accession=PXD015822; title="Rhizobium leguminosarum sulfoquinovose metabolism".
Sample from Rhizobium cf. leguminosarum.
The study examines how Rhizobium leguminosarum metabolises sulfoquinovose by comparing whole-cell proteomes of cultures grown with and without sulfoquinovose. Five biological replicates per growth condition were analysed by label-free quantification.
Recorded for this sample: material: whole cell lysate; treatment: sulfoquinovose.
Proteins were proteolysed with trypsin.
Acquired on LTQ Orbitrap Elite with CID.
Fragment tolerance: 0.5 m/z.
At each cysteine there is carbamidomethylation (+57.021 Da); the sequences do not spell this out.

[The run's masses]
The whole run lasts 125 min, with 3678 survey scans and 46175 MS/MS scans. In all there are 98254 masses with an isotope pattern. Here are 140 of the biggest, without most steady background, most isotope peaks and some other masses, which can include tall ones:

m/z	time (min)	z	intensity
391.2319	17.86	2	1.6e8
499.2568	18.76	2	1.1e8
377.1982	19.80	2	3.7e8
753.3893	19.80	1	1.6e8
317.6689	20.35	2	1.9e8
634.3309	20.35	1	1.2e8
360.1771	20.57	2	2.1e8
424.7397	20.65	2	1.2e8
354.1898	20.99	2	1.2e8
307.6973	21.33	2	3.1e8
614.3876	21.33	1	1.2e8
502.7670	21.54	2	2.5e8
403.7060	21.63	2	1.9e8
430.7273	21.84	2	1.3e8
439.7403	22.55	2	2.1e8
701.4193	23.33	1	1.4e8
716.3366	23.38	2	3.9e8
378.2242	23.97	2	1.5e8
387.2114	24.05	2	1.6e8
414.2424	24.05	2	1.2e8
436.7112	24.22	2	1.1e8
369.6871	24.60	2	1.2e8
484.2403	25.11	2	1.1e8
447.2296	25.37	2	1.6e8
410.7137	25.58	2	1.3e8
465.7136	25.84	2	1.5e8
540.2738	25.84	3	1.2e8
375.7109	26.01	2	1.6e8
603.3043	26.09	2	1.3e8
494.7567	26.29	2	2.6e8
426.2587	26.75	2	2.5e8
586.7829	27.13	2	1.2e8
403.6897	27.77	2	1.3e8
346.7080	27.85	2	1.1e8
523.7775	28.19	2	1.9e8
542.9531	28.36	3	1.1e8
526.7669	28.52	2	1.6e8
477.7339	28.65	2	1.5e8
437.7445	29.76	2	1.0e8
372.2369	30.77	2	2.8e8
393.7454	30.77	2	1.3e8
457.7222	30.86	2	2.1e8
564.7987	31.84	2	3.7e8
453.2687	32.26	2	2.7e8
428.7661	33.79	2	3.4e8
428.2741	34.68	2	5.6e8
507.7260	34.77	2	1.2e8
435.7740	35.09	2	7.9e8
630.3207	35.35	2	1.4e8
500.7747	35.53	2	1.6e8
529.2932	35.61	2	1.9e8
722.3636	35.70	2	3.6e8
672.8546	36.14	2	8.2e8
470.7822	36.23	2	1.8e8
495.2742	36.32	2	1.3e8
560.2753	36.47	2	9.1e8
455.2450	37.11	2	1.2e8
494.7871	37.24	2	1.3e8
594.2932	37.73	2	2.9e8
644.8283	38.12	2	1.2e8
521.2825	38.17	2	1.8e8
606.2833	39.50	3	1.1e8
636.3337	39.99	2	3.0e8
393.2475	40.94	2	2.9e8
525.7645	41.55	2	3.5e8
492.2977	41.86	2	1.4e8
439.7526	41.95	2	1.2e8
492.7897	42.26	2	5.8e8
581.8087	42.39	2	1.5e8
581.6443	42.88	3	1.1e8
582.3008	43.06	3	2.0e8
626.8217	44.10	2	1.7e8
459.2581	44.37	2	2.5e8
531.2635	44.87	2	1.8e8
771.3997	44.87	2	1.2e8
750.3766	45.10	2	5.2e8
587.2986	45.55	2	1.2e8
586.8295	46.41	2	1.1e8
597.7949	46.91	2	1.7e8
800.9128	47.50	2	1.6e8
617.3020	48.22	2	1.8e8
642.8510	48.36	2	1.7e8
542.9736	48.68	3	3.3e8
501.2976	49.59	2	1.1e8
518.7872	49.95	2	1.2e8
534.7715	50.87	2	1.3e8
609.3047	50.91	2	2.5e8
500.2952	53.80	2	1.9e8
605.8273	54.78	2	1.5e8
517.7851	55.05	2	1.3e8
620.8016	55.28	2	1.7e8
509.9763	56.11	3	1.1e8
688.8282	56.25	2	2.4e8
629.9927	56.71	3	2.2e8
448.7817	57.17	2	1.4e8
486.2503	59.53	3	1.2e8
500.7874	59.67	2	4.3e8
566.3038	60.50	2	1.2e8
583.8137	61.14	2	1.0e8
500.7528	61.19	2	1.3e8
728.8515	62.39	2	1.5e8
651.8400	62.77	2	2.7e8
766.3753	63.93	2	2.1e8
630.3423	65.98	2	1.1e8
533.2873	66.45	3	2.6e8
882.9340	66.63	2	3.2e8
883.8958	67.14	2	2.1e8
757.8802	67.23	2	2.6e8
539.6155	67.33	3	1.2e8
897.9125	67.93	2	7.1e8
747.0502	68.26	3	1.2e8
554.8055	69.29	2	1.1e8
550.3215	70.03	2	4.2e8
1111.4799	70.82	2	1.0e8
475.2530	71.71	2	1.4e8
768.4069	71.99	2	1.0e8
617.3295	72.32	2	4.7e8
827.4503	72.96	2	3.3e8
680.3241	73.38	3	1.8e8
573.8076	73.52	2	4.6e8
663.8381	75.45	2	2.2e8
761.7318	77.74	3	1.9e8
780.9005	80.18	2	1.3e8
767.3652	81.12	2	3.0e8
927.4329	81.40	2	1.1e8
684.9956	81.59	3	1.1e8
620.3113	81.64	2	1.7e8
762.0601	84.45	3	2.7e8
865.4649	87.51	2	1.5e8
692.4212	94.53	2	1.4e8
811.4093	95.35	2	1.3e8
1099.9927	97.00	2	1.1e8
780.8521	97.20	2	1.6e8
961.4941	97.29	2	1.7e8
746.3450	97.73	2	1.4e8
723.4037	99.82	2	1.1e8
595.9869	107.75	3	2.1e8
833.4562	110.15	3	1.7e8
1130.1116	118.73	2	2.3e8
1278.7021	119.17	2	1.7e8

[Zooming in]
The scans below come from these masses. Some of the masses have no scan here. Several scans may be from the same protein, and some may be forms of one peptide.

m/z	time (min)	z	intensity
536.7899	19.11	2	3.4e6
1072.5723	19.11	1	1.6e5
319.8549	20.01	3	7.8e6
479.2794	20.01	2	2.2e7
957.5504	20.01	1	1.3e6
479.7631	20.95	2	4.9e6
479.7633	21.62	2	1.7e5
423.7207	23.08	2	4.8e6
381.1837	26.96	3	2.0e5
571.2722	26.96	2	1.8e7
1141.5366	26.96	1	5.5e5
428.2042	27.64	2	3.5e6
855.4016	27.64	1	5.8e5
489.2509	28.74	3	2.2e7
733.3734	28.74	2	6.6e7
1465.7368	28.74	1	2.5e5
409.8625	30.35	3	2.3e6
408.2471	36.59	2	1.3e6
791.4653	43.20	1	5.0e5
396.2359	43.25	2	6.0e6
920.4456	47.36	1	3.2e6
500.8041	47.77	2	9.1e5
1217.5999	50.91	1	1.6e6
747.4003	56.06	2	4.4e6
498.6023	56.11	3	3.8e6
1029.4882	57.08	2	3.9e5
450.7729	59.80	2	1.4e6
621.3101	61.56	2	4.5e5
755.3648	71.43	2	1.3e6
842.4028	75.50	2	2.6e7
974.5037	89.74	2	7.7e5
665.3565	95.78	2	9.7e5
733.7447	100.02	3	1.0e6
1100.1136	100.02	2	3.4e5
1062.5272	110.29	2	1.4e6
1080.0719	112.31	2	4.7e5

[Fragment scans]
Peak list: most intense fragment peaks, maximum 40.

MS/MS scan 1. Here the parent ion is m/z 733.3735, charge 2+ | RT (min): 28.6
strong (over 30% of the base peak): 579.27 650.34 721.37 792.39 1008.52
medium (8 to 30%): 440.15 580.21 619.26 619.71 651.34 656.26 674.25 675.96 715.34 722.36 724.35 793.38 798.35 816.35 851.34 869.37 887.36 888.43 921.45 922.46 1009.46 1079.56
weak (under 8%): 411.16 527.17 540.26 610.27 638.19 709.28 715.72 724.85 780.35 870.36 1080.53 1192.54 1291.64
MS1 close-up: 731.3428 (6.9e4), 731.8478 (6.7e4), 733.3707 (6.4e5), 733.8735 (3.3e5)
Ion assignments:
y3 411.16
b5-H2O 440.15
b6-H2O 527.17
y11²⁺ 540.26
y5 579.27
y5 iso1 580.21
y13-H2O²⁺ 610.27
y13²⁺ 619.26
y6 650.34
y6 iso1 651.34
b7-H2O 656.26
b7 674.25
y14²⁺ 675.96
y7 721.37
y7 iso1 722.36
p-H2O²⁺ 724.35
y8 792.39
y8 iso1 793.38
b9-H2O 798.35
b9 816.35
b10-H2O 869.37
b10 887.36
b10 iso1 888.43
y9 921.45
y9 iso1 922.46
y10 1008.52
y10 iso1 1009.46
y11 1079.56
y11 iso1 1080.53
b13 1192.54
b14 1291.64
Ranked matches:
#1 DLGTASEAAAPAHVR - confident, 99%
From: a variant or close relative of Small ribosomal subunit protein uS9 (rpsI, B5ZXZ5, Rhizobium leguminosarum)

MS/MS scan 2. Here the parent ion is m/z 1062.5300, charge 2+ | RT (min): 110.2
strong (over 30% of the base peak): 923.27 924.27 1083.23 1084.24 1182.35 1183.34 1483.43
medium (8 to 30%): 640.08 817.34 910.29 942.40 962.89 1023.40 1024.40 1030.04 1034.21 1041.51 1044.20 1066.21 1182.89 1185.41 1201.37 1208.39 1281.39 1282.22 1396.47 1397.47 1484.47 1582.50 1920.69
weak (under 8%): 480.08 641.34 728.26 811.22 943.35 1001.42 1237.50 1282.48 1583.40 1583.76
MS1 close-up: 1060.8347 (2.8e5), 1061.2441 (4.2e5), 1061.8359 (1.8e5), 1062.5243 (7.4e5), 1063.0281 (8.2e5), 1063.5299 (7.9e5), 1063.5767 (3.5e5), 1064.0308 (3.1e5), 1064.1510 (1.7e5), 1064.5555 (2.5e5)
Ion assignments:
y4 480.08
y5 640.08
b7 728.26
y7 923.27
y7 iso1 924.27
b9 942.40
b9 iso1 943.35
b10-H2O 1023.40
b10-H2O iso1 1024.40
b10 1041.51
y8-NH3 1066.21
y8 1083.23
y8 iso1 1084.24
y9 1182.35
b11 1201.37
y10 1281.39
y10 iso1 1282.22
y11 1396.47
y11 iso1 1397.47
y12 1483.43
y13 1582.50
y13 iso1 1583.40
b16 1920.69
Ranked matches:
#1 ITIDVVSDVVCPWCYLGK - confident, 99%
From: DsbA family oxidoreductase (ELI03_09845, A0A4Q8XYI2, Rhizobium leguminosarum)

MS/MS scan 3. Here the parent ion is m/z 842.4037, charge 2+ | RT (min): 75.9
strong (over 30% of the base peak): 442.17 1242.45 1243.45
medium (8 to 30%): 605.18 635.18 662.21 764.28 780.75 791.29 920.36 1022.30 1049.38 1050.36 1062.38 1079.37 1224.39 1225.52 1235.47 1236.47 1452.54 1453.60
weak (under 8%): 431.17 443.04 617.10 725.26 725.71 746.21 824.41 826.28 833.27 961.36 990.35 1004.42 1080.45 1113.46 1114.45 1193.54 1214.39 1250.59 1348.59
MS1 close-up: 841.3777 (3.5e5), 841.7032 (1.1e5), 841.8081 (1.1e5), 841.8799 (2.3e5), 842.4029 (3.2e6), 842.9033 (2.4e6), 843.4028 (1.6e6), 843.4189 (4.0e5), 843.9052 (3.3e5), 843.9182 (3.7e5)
Ion assignments:
b4-H2O 431.17
y4 442.17
y4 iso1 443.04
y5 605.18
b5-H2O 617.10
b5 635.18
y6 662.21
y12²⁺ 725.71
b6-H2O 746.21
b6 764.28
y7 791.29
p-H2O²⁺ 833.27
y8 920.36
b8-H2O 1004.42
b8 1022.30
y9 1049.38
y9 iso1 1050.36
b9-NH3 1062.38
b9 1079.37
b9 iso1 1080.45
a10 1214.39
b10-H2O 1224.39
b10-H2O iso1 1225.52
y10 1235.47
y10 iso1 1236.47
b10 1242.45
b10 iso1 1243.45
y11 1348.59
b12 1452.54
b12 iso1 1453.60
Ranked matches:
#1 AYTLWEEEGYPIGR - confident, 99%
From: DUF2934 domain-containing protein (HLI17_24000, A0A7Y2W7E4, Rhizobium laguerreae)

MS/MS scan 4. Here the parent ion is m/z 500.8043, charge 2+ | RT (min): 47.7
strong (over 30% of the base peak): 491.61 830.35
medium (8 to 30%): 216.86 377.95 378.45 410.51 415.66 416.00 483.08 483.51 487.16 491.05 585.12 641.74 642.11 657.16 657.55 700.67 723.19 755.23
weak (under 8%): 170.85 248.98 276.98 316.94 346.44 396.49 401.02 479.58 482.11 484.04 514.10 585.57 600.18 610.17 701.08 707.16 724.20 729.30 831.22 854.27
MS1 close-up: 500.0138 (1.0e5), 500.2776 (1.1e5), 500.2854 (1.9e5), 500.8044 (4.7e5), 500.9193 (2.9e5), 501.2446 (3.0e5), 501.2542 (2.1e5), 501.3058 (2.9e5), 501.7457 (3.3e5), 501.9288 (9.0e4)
Ion assignments:
b2 170.85
y3 316.94
b4 401.02
y8²⁺ 415.66
y5 487.16
p-H2O²⁺ 491.61
b5 514.10
y6 600.18
y7 729.30
b8 755.23
y8 830.35
y8 iso1 831.22
b9 854.27
Ranked matches:
#1 AVTELGLAVK - confident, 99%
From: Plasmid partitioning protein RepB (BMW22_26665, A0A1L3ZHS2, Rhizobium leguminosarum)

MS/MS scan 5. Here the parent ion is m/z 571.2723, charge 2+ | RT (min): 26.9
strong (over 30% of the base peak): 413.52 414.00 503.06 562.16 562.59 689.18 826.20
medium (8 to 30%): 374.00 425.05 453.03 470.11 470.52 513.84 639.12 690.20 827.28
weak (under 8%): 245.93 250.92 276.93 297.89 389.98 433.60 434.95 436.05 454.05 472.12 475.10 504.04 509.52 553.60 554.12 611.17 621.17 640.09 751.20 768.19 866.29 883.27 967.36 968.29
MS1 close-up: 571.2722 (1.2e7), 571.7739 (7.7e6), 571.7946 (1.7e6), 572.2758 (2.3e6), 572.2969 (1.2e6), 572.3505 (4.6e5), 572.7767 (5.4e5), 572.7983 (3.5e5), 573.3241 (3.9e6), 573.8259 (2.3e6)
Ion assignments:
y2 245.93
b3-H2O 297.89
y3 374.00
y6²⁺ 413.52
a4 425.05
b4-H2O 434.95
b4 453.03
b4 iso1 454.05
y7²⁺ 470.11
y4 503.06
y4 iso1 504.04
y8²⁺ 513.84
p-H2O²⁺ 562.59
a5 611.17
b5-H2O 621.17
b5 639.12
b5 iso1 640.09
y5 689.18
y5 iso1 690.20
b6-NH3 751.20
b6 768.19
y6 826.20
y6 iso1 827.28
b8 967.36
b8 iso1 968.29
Ranked matches:
#1 DSIHWEQAR - confident, 99%
From: DUF2934 domain-containing protein (HLI17_24000, A0A7Y2W7E4, Rhizobium laguerreae)

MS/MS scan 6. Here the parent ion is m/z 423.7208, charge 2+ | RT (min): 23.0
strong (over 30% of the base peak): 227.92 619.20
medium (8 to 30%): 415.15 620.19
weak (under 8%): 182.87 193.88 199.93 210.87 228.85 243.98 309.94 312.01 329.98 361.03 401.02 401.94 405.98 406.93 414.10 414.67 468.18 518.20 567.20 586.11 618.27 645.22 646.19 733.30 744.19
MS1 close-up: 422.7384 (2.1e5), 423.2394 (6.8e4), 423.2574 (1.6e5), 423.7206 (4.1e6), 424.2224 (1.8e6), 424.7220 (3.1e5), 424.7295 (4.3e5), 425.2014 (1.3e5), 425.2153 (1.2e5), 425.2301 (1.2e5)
Ion assignments:
a2 199.93
b2-NH3 210.87
b2 227.92
y2 243.98
y5²⁺ 309.94
p-H2O²⁺ 414.67
y5 619.20
y5 iso1 620.19
Ranked matches:
#1 LNPDYPK - possible, 55%
From: DsbA family oxidoreductase (ELI03_09845, A0A4Q8XYI2, Rhizobium leguminosarum), if the peptide is right

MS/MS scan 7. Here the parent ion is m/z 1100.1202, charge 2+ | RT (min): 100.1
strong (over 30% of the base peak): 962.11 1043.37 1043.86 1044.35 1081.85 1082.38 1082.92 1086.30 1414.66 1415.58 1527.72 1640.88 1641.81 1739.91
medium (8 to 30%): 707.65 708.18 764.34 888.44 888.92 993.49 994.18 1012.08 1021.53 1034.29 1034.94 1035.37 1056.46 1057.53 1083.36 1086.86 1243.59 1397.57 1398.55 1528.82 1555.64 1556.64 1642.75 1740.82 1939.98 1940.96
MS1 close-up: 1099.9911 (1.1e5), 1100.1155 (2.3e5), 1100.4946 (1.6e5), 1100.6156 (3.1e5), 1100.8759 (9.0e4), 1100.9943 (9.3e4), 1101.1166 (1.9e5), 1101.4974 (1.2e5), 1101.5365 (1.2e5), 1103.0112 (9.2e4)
Ion assignments:
b15²⁺ 764.34
y9 or y20²⁺ 1056.46
b14-NH3 1397.57
b14-NH3 iso1 1398.55
b14 1414.66
b14 iso1 1415.58
b15 1527.72
b15 iso1 1528.82
b16 1640.88
b16 iso1 1641.81
b17 1739.91
b17 iso1 1740.82
b19 1939.98
b19 iso1 1940.96
Ranked matches:
#1 SVIASLLASDADRDLIVAEIK - probable, 90%
From: DsbA family oxidoreductase (ELI03_09845, A0A4Q8XYI2, Rhizobium leguminosarum)

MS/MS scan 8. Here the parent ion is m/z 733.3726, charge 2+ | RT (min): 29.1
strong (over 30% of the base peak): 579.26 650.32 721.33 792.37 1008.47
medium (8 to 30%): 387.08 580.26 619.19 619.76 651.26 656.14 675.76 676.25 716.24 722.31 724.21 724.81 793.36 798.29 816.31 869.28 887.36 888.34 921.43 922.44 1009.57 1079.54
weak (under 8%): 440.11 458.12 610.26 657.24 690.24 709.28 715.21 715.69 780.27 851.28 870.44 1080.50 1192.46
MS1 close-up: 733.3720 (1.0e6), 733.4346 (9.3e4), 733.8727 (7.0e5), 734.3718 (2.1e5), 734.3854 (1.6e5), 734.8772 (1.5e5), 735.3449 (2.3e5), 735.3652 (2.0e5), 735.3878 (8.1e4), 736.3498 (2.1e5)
The same precursor as scan 1 and at about the same time. Shared peaks include that scan's y6, y7, y8, y9, y10, y11, y13²⁺ and y14²⁺.
Ion assignments:
b4 387.08
b5-H2O 440.11
b5 458.12
y5 579.26
y5 iso1 580.26
y13-H2O²⁺ 610.26
y13²⁺ 619.19
y6 650.32
y6 iso1 651.26
b7-H2O 656.14
y14²⁺ 675.76
y7 721.33
y7 iso1 722.31
p-H2O²⁺ 724.21
y8 792.37
y8 iso1 793.36
b9-H2O 798.29
b9 816.31
b10-H2O 869.28
b10-H2O iso1 870.44
b10 887.36
b10 iso1 888.34
y9 921.43
y9 iso1 922.44
y10 1008.47
y10 iso1 1009.57
y11 1079.54
y11 iso1 1080.50
b13 1192.46
Ranked matches:
#1 DLGTASEAAAPAHVR - confident, 99%
From: a variant or close relative of Small ribosomal subunit protein uS9 (rpsI, B5ZXZ5, Rhizobium leguminosarum)

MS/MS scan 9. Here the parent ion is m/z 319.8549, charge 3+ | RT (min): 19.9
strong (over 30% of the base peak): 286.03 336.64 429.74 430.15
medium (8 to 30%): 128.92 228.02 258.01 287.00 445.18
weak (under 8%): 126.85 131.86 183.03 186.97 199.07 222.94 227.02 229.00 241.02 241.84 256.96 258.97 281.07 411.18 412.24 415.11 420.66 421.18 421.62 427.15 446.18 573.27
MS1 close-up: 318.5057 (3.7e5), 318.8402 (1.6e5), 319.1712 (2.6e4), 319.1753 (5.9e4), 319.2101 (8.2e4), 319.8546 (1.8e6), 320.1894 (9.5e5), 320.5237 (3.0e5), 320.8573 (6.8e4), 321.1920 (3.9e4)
Ion assignments:
y1-H2O 128.92
y2-NH3 186.97
y5²⁺ 222.94
a2 258.01
b2 286.03
y7²⁺ 336.64
y8²⁺ 429.74
y5 445.18
y5 iso1 446.18
Ranked matches:
#1 VWVKPGSGK - confident, 99%
From: Small ribosomal subunit protein uS9 (rpsI, B5ZXZ5, Rhizobium leguminosarum)

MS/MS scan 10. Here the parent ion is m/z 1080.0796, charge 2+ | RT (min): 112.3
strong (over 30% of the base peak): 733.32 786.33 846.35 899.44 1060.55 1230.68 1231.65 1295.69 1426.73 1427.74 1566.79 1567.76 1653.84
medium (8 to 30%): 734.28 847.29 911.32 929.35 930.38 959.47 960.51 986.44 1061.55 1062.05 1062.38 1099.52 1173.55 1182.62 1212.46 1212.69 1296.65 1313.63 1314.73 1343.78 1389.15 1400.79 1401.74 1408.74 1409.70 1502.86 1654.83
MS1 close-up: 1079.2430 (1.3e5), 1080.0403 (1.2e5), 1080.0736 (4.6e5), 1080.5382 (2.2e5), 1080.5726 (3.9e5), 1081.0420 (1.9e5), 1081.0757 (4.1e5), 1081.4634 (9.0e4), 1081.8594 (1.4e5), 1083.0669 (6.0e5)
Ion assignments:
y6 733.32
y6 iso1 734.28
y7 846.35
y7 iso1 847.29
b10-H2O 911.32
b10 929.35
y8 959.47
y8 iso1 960.51
b11 986.44
y9 1060.55
y9 iso1 1061.55
b12 1099.52
y10 1173.55
b13-H2O 1182.62
y11-H2O 1212.69
y11 1230.68
y11 iso1 1231.65
b14-H2O 1295.69
b14-H2O iso1 1296.65
b14 1313.63
b14 iso1 1314.73
y12 1343.78
y13 1400.79
y13 iso1 1401.74
b15-H2O 1408.74
b15-H2O iso1 1409.70
b15 1426.73
b15 iso1 1427.74
Ranked matches:
#1 IGAASEETGIGLTLLPVFYAH - probable, 90%
From: Formimidoylglutamate deiminase (HLI17_00205, A0A7Y2R022, Rhizobium laguerreae)

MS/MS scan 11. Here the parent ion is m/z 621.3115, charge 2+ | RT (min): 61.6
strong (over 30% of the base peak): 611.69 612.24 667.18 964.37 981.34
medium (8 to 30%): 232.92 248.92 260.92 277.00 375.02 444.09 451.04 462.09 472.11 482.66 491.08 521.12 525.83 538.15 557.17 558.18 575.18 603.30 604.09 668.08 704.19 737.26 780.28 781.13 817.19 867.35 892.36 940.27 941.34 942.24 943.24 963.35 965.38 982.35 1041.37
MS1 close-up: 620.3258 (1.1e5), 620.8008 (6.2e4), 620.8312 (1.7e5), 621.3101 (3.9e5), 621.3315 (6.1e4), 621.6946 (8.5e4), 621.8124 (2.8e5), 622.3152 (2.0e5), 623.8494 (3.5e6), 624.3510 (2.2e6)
Ion assignments:
b2 260.92
b3 375.02
b4-H2O 444.09
y3 451.04
b4 462.09
y8²⁺ 491.08
y4-NH3 521.12
y4 538.15
b5-H2O 557.17
b5 575.18
p-H2O²⁺ 612.24
y5 667.18
y5 iso1 668.08
b6 704.19
y6 780.28
y6 iso1 781.13
y7 867.35
y8-H2O 963.35
y8-NH3 964.37
y8-NH3 iso1 965.38
y8 981.34
y8 iso1 982.35
Ranked matches:
#1 FINSLESFER - confident, 99%
From: Formimidoylglutamate deiminase (HLI17_00205, A0A7Y2R022, Rhizobium laguerreae)

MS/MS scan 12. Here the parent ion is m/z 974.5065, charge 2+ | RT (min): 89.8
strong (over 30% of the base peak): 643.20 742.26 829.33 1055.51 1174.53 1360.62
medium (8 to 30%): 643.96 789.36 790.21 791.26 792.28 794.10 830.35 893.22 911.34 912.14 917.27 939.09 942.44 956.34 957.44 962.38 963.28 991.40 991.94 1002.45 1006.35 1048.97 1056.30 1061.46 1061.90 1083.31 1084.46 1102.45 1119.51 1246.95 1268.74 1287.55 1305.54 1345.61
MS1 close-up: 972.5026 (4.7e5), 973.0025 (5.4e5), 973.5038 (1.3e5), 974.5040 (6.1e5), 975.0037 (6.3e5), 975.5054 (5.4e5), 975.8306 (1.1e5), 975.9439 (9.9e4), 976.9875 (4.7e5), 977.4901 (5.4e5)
Ion assignments:
y5 643.20
y6 742.26
b8 794.10
y7 829.33
y7 iso1 830.35
b9 893.22
y8 942.44
b10 1006.35
y9 1055.51
b11-NH3 1102.45
b11 1119.51
y11 1268.74
b13-H2O 1287.55
b13 1305.54
Ranked matches:
#1 YGIGSDSNVLISVPEELR - probable, 90%
From: Formimidoylglutamate deiminase (HLI17_00205, A0A7Y2R022, Rhizobium laguerreae)

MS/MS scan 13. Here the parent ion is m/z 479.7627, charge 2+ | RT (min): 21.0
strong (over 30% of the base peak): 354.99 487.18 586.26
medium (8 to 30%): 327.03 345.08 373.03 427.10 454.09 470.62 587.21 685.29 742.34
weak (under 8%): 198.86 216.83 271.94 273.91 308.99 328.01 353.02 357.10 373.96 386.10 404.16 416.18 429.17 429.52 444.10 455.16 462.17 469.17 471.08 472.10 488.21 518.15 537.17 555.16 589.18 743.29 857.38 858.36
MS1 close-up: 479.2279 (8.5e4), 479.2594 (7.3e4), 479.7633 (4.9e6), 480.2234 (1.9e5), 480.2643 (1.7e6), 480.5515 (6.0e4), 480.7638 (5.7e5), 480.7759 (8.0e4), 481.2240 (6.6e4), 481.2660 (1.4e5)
Ion assignments:
b2-H2O 198.86
b2 216.83
y3-NH3 271.94
b3 273.91
a4 345.08
b4-H2O 354.99
b4 373.03
b4 iso1 373.96
y4 386.10
y9²⁺ 429.17
a5 444.10
b5-H2O 454.09
y5-H2O 469.17
p-H2O²⁺ 470.62
b5 472.10
y5 487.18
y5 iso1 488.21
b6-H2O 555.16
y6 586.26
y6 iso1 587.21
y7 685.29
y8 742.34
y8 iso1 743.29
y9 857.38
Ranked matches:
#1 TN(+0.98)GVVTPAAK - confident, 98%
From: DUF2934 domain-containing protein (HLI17_24000, A0A7Y2W7E4, Rhizobium laguerreae)

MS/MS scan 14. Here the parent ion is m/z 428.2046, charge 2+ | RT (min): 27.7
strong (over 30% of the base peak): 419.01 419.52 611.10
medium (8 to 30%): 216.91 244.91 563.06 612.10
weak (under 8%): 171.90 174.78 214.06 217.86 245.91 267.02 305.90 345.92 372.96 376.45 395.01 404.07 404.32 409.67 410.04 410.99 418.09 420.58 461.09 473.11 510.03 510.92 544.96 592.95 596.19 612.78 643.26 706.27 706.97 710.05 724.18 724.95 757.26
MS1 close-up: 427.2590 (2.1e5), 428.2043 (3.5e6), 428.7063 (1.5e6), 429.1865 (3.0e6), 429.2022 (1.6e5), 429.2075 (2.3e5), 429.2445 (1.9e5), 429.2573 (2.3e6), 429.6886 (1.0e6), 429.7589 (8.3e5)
Ion assignments:
a2 216.91
b2 244.91
y5²⁺ 305.90
b3 345.92
y3 395.01
p-H2O²⁺ 419.01
y4 510.03
y4 iso1 510.92
y5 611.10
y5 iso1 612.10
y6 724.18
Ranked matches:
#1 MLTDYGR - confident, 99%
From: DsbA family oxidoreductase (ELI03_09845, A0A4Q8XYI2, Rhizobium leguminosarum)

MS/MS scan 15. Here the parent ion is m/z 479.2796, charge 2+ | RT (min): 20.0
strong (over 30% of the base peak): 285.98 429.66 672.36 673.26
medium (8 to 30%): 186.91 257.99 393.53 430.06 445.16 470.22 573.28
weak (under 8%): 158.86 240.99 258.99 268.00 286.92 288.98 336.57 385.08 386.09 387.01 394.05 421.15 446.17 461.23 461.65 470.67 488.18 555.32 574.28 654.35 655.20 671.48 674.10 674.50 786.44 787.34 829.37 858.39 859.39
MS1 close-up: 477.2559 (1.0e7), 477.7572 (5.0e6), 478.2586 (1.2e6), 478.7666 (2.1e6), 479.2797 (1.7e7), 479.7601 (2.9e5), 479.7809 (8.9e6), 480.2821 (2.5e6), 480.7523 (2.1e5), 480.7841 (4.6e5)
The same neutral mass as scan 9, at another charge and at about the same time. The peaks in common include that scan's b2, y5, y7²⁺ and y8²⁺.
Ion assignments:
y2-NH3 186.91
a2 257.99
b2-H2O 268.00
b2 285.98
y7²⁺ 336.57
b3 385.08
y8²⁺ 429.66
y5 445.16
y5 iso1 446.17
p-H2O²⁺ 470.22
y6-H2O 555.32
y6 573.28
y6 iso1 574.28
y7-H2O 654.35
y7-H2O iso1 655.20
y7 672.36
y7 iso1 673.26
y8 858.39
y8 iso1 859.39
Ranked matches:
#1 VWVKPGSGK - probable, 95%
From: Small ribosomal subunit protein uS9 (rpsI, B5ZXZ5, Rhizobium leguminosarum)

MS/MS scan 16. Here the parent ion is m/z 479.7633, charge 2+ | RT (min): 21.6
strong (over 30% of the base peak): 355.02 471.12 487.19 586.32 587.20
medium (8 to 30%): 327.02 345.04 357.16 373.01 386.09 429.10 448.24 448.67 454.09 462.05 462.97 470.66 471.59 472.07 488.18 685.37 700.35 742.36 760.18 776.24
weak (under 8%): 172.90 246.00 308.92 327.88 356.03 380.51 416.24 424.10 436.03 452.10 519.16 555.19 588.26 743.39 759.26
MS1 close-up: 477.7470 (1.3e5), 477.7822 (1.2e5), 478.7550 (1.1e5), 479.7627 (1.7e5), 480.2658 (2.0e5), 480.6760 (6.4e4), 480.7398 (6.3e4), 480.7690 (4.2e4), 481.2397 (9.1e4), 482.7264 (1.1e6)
Same precursor as scan 13. The peaks in common include that scan's b4, y4, y5, y6, y7, y8 and y9²⁺.
Ion assignments:
a3 246.00
a4 345.04
b4-H2O 355.02
b4 373.01
y4 386.09
y9²⁺ 429.10
b5-H2O 454.09
p-H2O²⁺ 470.66
y5 487.19
y5 iso1 488.18
b6-H2O 555.19
y6 586.32
y6 iso1 587.20
y7 685.37
y8 742.36
y8 iso1 743.39
Ranked matches:
#1 TN(+0.98)GVVTPAAK - confident, 98%
From: DUF2934 domain-containing protein (HLI17_24000, A0A7Y2W7E4, Rhizobium laguerreae)

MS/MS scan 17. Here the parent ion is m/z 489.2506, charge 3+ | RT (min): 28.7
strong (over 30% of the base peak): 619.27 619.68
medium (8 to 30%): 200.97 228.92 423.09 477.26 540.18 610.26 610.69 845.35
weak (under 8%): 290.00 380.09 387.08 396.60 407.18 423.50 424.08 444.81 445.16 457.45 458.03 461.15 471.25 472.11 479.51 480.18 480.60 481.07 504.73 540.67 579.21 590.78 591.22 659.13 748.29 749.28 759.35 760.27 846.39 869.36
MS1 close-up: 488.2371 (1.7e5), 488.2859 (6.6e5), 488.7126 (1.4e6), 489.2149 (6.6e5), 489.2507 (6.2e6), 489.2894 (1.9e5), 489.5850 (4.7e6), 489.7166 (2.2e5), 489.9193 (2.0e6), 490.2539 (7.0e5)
Same neutral mass as scan 8, in a different charge state and at about the same time. The peaks in common include scan 8's b4, y5 and y13²⁺.
Ion assignments:
a2 200.97
b2 228.92
b4 387.08
y9²⁺ 461.15
y10²⁺ 504.73
y11²⁺ 540.18
y5 579.21
y12²⁺ 590.78
y13-H2O²⁺ 610.26
y13²⁺ 619.27
Ranked matches:
#1 DLGTASEAAAPAHVR - confident, 99%
From: a variant or close relative of Small ribosomal subunit protein uS9 (rpsI, B5ZXZ5, Rhizobium leguminosarum)

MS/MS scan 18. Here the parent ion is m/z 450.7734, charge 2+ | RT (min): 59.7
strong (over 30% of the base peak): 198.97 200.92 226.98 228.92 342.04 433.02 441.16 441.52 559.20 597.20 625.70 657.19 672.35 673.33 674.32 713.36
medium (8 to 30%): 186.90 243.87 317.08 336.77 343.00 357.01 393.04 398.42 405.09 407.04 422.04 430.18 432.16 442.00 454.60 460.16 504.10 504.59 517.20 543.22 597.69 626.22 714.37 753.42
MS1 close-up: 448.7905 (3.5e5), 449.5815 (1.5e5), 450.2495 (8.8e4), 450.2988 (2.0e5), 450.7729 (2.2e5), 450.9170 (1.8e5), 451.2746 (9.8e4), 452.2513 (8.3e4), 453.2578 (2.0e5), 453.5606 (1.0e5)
Compared with scan 7, this peptide measures about 1298.69 Da lighter. Moved by the same mass: that scan's b15 to 228.92 (b2 here), b16 to 342.04 (b3 here), b17 to 441.16 (b4 here).
Ion assignments:
a2 200.92
b2 228.92
y6²⁺ 336.77
b3 342.04
b4 441.16
p-H2O²⁺ 441.52
y4 460.16
y5 559.20
y6 672.35
Ranked matches:
#1 DLIVAEIK - likely, 65%
From: DsbA family oxidoreductase (ELI03_09845, A0A4Q8XYI2, Rhizobium leguminosarum), if the peptide is right

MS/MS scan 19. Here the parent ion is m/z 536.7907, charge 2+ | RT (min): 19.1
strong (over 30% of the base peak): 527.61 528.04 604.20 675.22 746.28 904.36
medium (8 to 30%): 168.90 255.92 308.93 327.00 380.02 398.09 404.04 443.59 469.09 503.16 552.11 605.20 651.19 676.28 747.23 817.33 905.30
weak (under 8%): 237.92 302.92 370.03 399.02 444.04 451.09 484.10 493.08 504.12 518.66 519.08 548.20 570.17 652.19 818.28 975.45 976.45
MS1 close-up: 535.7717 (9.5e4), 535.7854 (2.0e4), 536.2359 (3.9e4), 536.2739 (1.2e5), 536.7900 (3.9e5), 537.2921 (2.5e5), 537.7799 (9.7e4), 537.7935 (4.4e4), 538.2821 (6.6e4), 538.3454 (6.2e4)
Ion assignments:
b2 168.90
b3-H2O 237.92
b3 255.92
b4-H2O 308.93
b4 327.00
a5 370.03
b5-H2O 380.02
b5 398.09
b5 iso1 399.02
y3 404.04
y9-H2O²⁺ 443.59
b6-H2O 451.09
b6 469.09
y4 503.16
y4 iso1 504.12
p-H2O²⁺ 527.61
b7-H2O 552.11
b7 570.17
y5 604.20
y5 iso1 605.20
b8-H2O 651.19
b8-H2O iso1 652.19
y6 675.22
y6 iso1 676.28
y7 746.28
y7 iso1 747.23
y8 817.33
y8 iso1 818.28
y9 904.36
y9 iso1 905.30
y10 975.45
y10 iso1 976.45
Ranked matches:
#1 PASAAATVTQR - probable, 90%

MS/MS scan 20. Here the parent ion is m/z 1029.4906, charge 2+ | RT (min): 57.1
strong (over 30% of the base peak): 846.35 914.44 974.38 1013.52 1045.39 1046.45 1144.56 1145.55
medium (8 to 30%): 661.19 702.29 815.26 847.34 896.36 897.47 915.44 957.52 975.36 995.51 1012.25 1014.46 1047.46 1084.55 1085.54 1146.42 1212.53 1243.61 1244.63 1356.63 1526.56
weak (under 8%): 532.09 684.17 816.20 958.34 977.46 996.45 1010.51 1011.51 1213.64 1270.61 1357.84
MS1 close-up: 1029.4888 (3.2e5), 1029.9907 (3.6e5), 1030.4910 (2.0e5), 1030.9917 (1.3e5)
Ion assignments:
y4 532.09
y5 661.19
b6-H2O 684.17
b6 702.29
b7 815.26
b7 iso1 816.20
y7 846.35
y7 iso1 847.34
b8-H2O 896.36
b8 914.44
y8 974.38
y8 iso1 975.36
b9-H2O 995.51
b9 1013.52
b9 iso1 1014.46
y9 1045.39
y9 iso1 1046.45
b10 1084.55
y10 1144.56
y10 iso1 1145.55
b11 1212.53
b11 iso1 1213.64
y11 1243.61
y11 iso1 1244.63
y12 1356.63
Ranked matches:
#1 DLTDEQLVVAQGQENNER - confident, 99%
From: Plasmid partitioning protein RepB (BMW22_26665, A0A1L3ZHS2, Rhizobium leguminosarum)

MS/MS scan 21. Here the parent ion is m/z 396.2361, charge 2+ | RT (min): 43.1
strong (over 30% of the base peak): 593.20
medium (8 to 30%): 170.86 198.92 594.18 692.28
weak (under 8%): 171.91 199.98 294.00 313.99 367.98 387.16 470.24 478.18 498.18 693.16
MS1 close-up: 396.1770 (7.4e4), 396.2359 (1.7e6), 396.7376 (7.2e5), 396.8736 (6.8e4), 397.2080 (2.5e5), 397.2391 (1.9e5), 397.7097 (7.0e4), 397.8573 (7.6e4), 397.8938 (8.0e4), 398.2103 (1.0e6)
Ion assignments:
a2 170.86
b2 198.92
y2 294.00
b3 313.99
y4 478.18
b5 498.18
y5 593.20
y5 iso1 594.18
y6 692.28
y6 iso1 693.16
Ranked matches:
#1 VVDALFK - confident, 99%
From: a variant or close relative of DsbA family oxidoreductase (ELI03_09845, A0A4Q8XYI2, Rhizobium leguminosarum)

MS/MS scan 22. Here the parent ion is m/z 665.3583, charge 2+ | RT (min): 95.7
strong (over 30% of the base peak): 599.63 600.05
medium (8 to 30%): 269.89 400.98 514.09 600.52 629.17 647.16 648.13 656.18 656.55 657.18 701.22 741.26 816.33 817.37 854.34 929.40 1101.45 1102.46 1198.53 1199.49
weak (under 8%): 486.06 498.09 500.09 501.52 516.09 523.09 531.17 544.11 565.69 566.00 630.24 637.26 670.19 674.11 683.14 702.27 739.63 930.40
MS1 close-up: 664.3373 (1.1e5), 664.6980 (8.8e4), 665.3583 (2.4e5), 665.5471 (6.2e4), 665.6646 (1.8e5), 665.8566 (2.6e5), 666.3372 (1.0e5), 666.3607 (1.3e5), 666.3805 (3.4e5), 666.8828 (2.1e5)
Ion assignments:
b4 400.98
a5 486.06
b5 514.09
y5 531.17
y12²⁺ 599.63
b6 629.17
p-H2O²⁺ 656.18
y7 701.22
y7 iso1 702.27
y8 816.33
y8 iso1 817.37
y9 929.40
y9 iso1 930.40
y11 1101.45
y11 iso1 1102.46
y12 1198.53
y12 iso1 1199.49
Ranked matches:
#1 MPGDIDGLLASIK - possible, 50%
#2 MPGDIDGLLASLK - possible, 50%
From: Plasmid partitioning protein RepB (BMW22_26665, A0A1L3ZHS2, Rhizobium leguminosarum)

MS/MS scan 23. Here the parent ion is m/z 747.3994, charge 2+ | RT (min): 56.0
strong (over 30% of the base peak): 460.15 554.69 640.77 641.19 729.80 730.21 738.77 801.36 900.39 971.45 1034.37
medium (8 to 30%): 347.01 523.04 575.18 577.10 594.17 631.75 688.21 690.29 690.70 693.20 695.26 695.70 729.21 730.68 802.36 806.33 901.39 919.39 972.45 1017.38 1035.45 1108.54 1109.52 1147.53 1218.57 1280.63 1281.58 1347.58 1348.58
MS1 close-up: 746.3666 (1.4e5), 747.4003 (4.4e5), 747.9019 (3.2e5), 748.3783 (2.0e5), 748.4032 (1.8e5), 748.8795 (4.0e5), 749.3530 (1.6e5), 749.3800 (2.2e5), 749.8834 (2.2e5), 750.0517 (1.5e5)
Ion assignments:
y3 347.01
y4 460.15
b5 523.04
y10²⁺ 554.69
y5 575.18
b6-NH3 577.10
b6 594.17
y12-H2O²⁺ 631.75
y12²⁺ 640.77
y6 688.21
y13²⁺ 690.29
b7 693.20
p-H2O²⁺ 738.77
y7 801.36
y7 iso1 802.36
b8 806.33
y8 900.39
b9 919.39
y9 971.45
y9 iso1 972.45
b10-NH3 1017.38
b10 1034.37
b10 iso1 1035.45
y10 1108.54
y10 iso1 1109.52
b11 1147.53
b12 1218.57
y12 1280.63
y12 iso1 1281.58
b13 1347.58
b13 iso1 1348.58
Ranked matches:
#1 NVGDHAVLLDIAEK - confident, 99%
From: DsbA family oxidoreductase (ELI03_09845, A0A4Q8XYI2, Rhizobium leguminosarum)

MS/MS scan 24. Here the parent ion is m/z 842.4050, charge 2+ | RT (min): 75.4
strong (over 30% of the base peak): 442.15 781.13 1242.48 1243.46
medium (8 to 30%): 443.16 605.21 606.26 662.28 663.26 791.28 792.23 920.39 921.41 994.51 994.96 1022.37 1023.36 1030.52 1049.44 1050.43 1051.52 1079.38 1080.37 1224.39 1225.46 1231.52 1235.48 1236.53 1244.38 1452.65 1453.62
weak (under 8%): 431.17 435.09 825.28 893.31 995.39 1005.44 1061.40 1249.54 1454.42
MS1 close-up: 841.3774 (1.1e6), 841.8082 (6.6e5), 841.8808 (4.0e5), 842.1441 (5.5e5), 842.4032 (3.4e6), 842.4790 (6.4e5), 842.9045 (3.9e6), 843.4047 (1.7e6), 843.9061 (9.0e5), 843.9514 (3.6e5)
The same precursor as scan 3. Recurring here: that scan's b12, y4, y5, y6, y7, y8, y9 and y10.
Ion assignments:
b4-H2O 431.17
y4 442.15
y4 iso1 443.16
y5 605.21
y5 iso1 606.26
y6 662.28
y7 791.28
y7 iso1 792.23
b7 893.31
y8 920.39
y8 iso1 921.41
b8-NH3 1005.44
b8 1022.37
b8 iso1 1023.36
y9 1049.44
y9 iso1 1050.43
b9-H2O 1061.40
b9 1079.38
b9 iso1 1080.37
b10-H2O 1224.39
b10-H2O iso1 1225.46
y10 1235.48
b10 1242.48
b10 iso1 1243.46
b12 1452.65
b12 iso1 1453.62
Ranked matches:
#1 AYTLWEEEGYPIGR - confident, 99%
From: DUF2934 domain-containing protein (HLI17_24000, A0A7Y2W7E4, Rhizobium laguerreae)

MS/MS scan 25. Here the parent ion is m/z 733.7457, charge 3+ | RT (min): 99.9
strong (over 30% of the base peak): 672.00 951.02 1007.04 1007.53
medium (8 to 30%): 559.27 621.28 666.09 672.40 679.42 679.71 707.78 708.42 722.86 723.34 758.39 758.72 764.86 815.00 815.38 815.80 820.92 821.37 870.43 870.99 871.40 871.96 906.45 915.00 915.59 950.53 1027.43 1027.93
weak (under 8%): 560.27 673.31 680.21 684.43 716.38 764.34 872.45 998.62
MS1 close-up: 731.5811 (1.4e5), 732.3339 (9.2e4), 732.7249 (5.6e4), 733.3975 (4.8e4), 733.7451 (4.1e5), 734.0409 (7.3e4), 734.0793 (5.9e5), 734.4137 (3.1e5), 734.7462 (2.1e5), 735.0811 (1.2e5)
Ion assignments:
y5 559.27
y19³⁺ 672.00
y6 672.40
y6 iso1 673.31
y12²⁺ 679.42
b7 684.43
b14²⁺ 707.78
y13²⁺ 722.86
y14²⁺ 758.72
b15²⁺ 764.34
y15²⁺ 815.38
b16²⁺ 821.37
b17²⁺ 870.43
y17²⁺ 915.00
y18²⁺ 951.02
y19²⁺ 1007.53
Ranked matches:
#1 SVIASLLASDADRDLIVAEIK - confident, 99%
From: DsbA family oxidoreductase (ELI03_09845, A0A4Q8XYI2, Rhizobium leguminosarum)

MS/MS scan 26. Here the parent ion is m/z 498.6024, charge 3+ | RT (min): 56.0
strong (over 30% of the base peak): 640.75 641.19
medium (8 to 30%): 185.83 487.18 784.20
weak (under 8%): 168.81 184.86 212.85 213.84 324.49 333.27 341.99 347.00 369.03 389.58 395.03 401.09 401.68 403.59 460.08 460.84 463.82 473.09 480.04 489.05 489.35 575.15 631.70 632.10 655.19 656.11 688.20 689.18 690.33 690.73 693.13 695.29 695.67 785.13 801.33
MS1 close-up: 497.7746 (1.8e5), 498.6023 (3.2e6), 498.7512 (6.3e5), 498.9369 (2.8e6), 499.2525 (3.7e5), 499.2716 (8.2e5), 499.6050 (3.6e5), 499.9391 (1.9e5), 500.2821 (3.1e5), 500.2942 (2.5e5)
The same neutral mass as scan 23, at another charge and at about the same time. Recurring here: scan 23's b7, y5, y6, y7, y12²⁺ and y13²⁺.
Ion assignments:
a2 185.83
b2 213.84
y7²⁺ 401.09
y5 575.15
y12-H2O²⁺ 631.70
y12²⁺ 640.75
y6 688.20
y6 iso1 689.18
y13²⁺ 690.33
b7 693.13
y7-NH3 784.20
y7-NH3 iso1 785.13
y7 801.33
Ranked matches:
#1 NVGDHAVLLDIAEK - confident, 99%
From: DsbA family oxidoreductase (ELI03_09845, A0A4Q8XYI2, Rhizobium leguminosarum)

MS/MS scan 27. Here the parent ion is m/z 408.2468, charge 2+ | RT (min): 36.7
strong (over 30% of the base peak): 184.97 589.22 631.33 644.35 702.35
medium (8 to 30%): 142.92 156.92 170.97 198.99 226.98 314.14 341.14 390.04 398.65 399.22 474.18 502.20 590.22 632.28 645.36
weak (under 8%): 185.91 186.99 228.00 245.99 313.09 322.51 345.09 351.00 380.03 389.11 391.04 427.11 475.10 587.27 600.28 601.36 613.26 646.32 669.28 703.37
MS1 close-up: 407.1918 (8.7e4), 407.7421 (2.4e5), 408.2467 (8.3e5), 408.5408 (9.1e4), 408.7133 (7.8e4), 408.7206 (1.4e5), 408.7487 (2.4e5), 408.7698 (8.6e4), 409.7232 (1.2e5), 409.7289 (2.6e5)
Ion assignments:
a2 156.92
b2 184.97
b3 314.14
y3 389.11
b4 427.11
y4 502.20
y5-H2O 613.26
y5 631.33
y5 iso1 632.28
b6 669.28
y6 702.35
y6 iso1 703.37
Ranked matches:
#1 LAELIEK - possible, 60%
#2 LAELLEK - unlikely, 25%
From: Plasmid partitioning protein RepB (BMW22_26665, A0A1L3ZHS2, Rhizobium leguminosarum)

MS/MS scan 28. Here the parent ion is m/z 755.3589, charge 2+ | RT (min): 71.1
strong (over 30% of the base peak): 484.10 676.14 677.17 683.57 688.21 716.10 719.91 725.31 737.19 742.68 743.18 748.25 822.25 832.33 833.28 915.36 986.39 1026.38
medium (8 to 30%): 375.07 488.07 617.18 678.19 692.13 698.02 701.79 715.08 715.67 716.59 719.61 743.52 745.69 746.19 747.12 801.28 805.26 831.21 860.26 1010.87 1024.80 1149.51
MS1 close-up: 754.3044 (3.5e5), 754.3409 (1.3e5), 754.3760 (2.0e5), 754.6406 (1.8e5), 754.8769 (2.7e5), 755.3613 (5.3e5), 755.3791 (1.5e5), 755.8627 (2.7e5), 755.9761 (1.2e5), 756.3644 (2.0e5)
Ion assignments:
y3 375.07
y4 488.07
y5 617.18
y6 688.21
b7-NH3 692.13
y13²⁺ 698.02
p-H2O²⁺ 746.19
y7 801.28
b8-NH3 805.26
b8 822.25
y8 915.36
y9 986.39
y10 1149.51
Ranked matches:
#1 DGSTYANIAELAER - confident, 98%
From: Formimidoylglutamate deiminase (HLI17_00205, A0A7Y2R022, Rhizobium laguerreae)

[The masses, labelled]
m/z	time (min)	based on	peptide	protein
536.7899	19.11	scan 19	PASAAATVTQR	-
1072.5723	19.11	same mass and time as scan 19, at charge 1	PASAAATVTQR	-
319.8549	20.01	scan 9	VWVKPGSGK	rpsI
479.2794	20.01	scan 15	VWVKPGSGK	rpsI
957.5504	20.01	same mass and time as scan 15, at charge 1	VWVKPGSGK	rpsI
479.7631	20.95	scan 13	TN(+0.98)GVVTPAAK	DUF2934 domain-containing protein (A0A7Y2W7E4)
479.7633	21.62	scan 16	TN(+0.98)GVVTPAAK	DUF2934 domain-containing protein (A0A7Y2W7E4)
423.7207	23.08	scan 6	LNPDYPK (uncertain)	DsbA family oxidoreductase (A0A4Q8XYI2), if the peptide is right
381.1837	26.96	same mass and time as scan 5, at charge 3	DSIHWEQAR	DUF2934 domain-containing protein (A0A7Y2W7E4)
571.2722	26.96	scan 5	DSIHWEQAR	DUF2934 domain-containing protein (A0A7Y2W7E4)
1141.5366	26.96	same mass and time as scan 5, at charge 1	DSIHWEQAR	DUF2934 domain-containing protein (A0A7Y2W7E4)
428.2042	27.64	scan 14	MLTDYGR	DsbA family oxidoreductase (A0A4Q8XYI2)
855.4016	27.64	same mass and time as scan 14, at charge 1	MLTDYGR	DsbA family oxidoreductase (A0A4Q8XYI2)
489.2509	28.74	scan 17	DLGTASEAAAPAHVR	a variant or close relative of rpsI
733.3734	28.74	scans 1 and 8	DLGTASEAAAPAHVR	a variant or close relative of rpsI
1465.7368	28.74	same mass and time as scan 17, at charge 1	DLGTASEAAAPAHVR	a variant or close relative of rpsI
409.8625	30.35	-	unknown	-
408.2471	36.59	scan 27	LAELIEK (I or L uncertain)	Plasmid partitioning protein RepB (A0A1L3ZHS2)
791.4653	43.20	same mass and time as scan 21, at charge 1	VVDALFK	a variant or close relative of DsbA family oxidoreductase (A0A4Q8XYI2)
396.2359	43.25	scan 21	VVDALFK	a variant or close relative of DsbA family oxidoreductase (A0A4Q8XYI2)
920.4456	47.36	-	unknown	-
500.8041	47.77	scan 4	AVTELGLAVK	Plasmid partitioning protein RepB (A0A1L3ZHS2)
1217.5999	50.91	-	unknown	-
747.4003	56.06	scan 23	NVGDHAVLLDIAEK	DsbA family oxidoreductase (A0A4Q8XYI2)
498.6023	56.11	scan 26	NVGDHAVLLDIAEK	DsbA family oxidoreductase (A0A4Q8XYI2)
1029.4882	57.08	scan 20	DLTDEQLVVAQGQENNER	Plasmid partitioning protein RepB (A0A1L3ZHS2)
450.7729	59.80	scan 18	DLIVAEIK (uncertain)	DsbA family oxidoreductase (A0A4Q8XYI2), if the peptide is right
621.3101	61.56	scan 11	FINSLESFER	Formimidoylglutamate deiminase (A0A7Y2R022)
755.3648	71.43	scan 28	DGSTYANIAELAER	Formimidoylglutamate deiminase (A0A7Y2R022)
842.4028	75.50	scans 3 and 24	AYTLWEEEGYPIGR	DUF2934 domain-containing protein (A0A7Y2W7E4)
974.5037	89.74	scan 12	YGIGSDSNVLISVPEELR	Formimidoylglutamate deiminase (A0A7Y2R022)
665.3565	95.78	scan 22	MPGDIDGLLASIK (I or L uncertain)	Plasmid partitioning protein RepB (A0A1L3ZHS2)
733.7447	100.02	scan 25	SVIASLLASDADRDLIVAEIK	DsbA family oxidoreductase (A0A4Q8XYI2)
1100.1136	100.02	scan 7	SVIASLLASDADRDLIVAEIK	DsbA family oxidoreductase (A0A4Q8XYI2)
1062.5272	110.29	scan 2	ITIDVVSDVVCPWCYLGK	DsbA family oxidoreductase (A0A4Q8XYI2)
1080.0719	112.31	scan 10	IGAASEETGIGLTLLPVFYAH	Formimidoylglutamate deiminase (A0A7Y2R022)

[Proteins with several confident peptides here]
- Scans 1, 8, 9, 15 and 17: 2 peptides of Small ribosomal subunit protein uS9 (rpsI, B5ZXZ5, Rhizobium leguminosarum) or of its close relatives.
- Scans 2, 7, 14, 21, 23, 25 and 26: 5 peptides of DsbA family oxidoreductase (ELI03_09845, A0A4Q8XYI2, Rhizobium leguminosarum) or of its close relatives. Scans 6 and 18 may belong here too.
- Scans 3, 5, 13, 16 and 24: 3 peptides of DUF2934 domain-containing protein (HLI17_24000, A0A7Y2W7E4, Rhizobium laguerreae). These scans cover residues 13-35 and 66-75 of its 84 residues.
- Scans 4, 20, 22 and 27: 4 peptides of Plasmid partitioning protein RepB (BMW22_26665, A0A1L3ZHS2, Rhizobium leguminosarum). These scans cover residues 94-106, 137-146, 151-168 and 235-241 of its 341 residues.
- Scans 10, 11, 12 and 28: 4 peptides of Formimidoylglutamate deiminase (HLI17_00205, A0A7Y2R022, Rhizobium laguerreae). These scans cover residues 126-160, 175-184 and 314-331 of its 448 residues.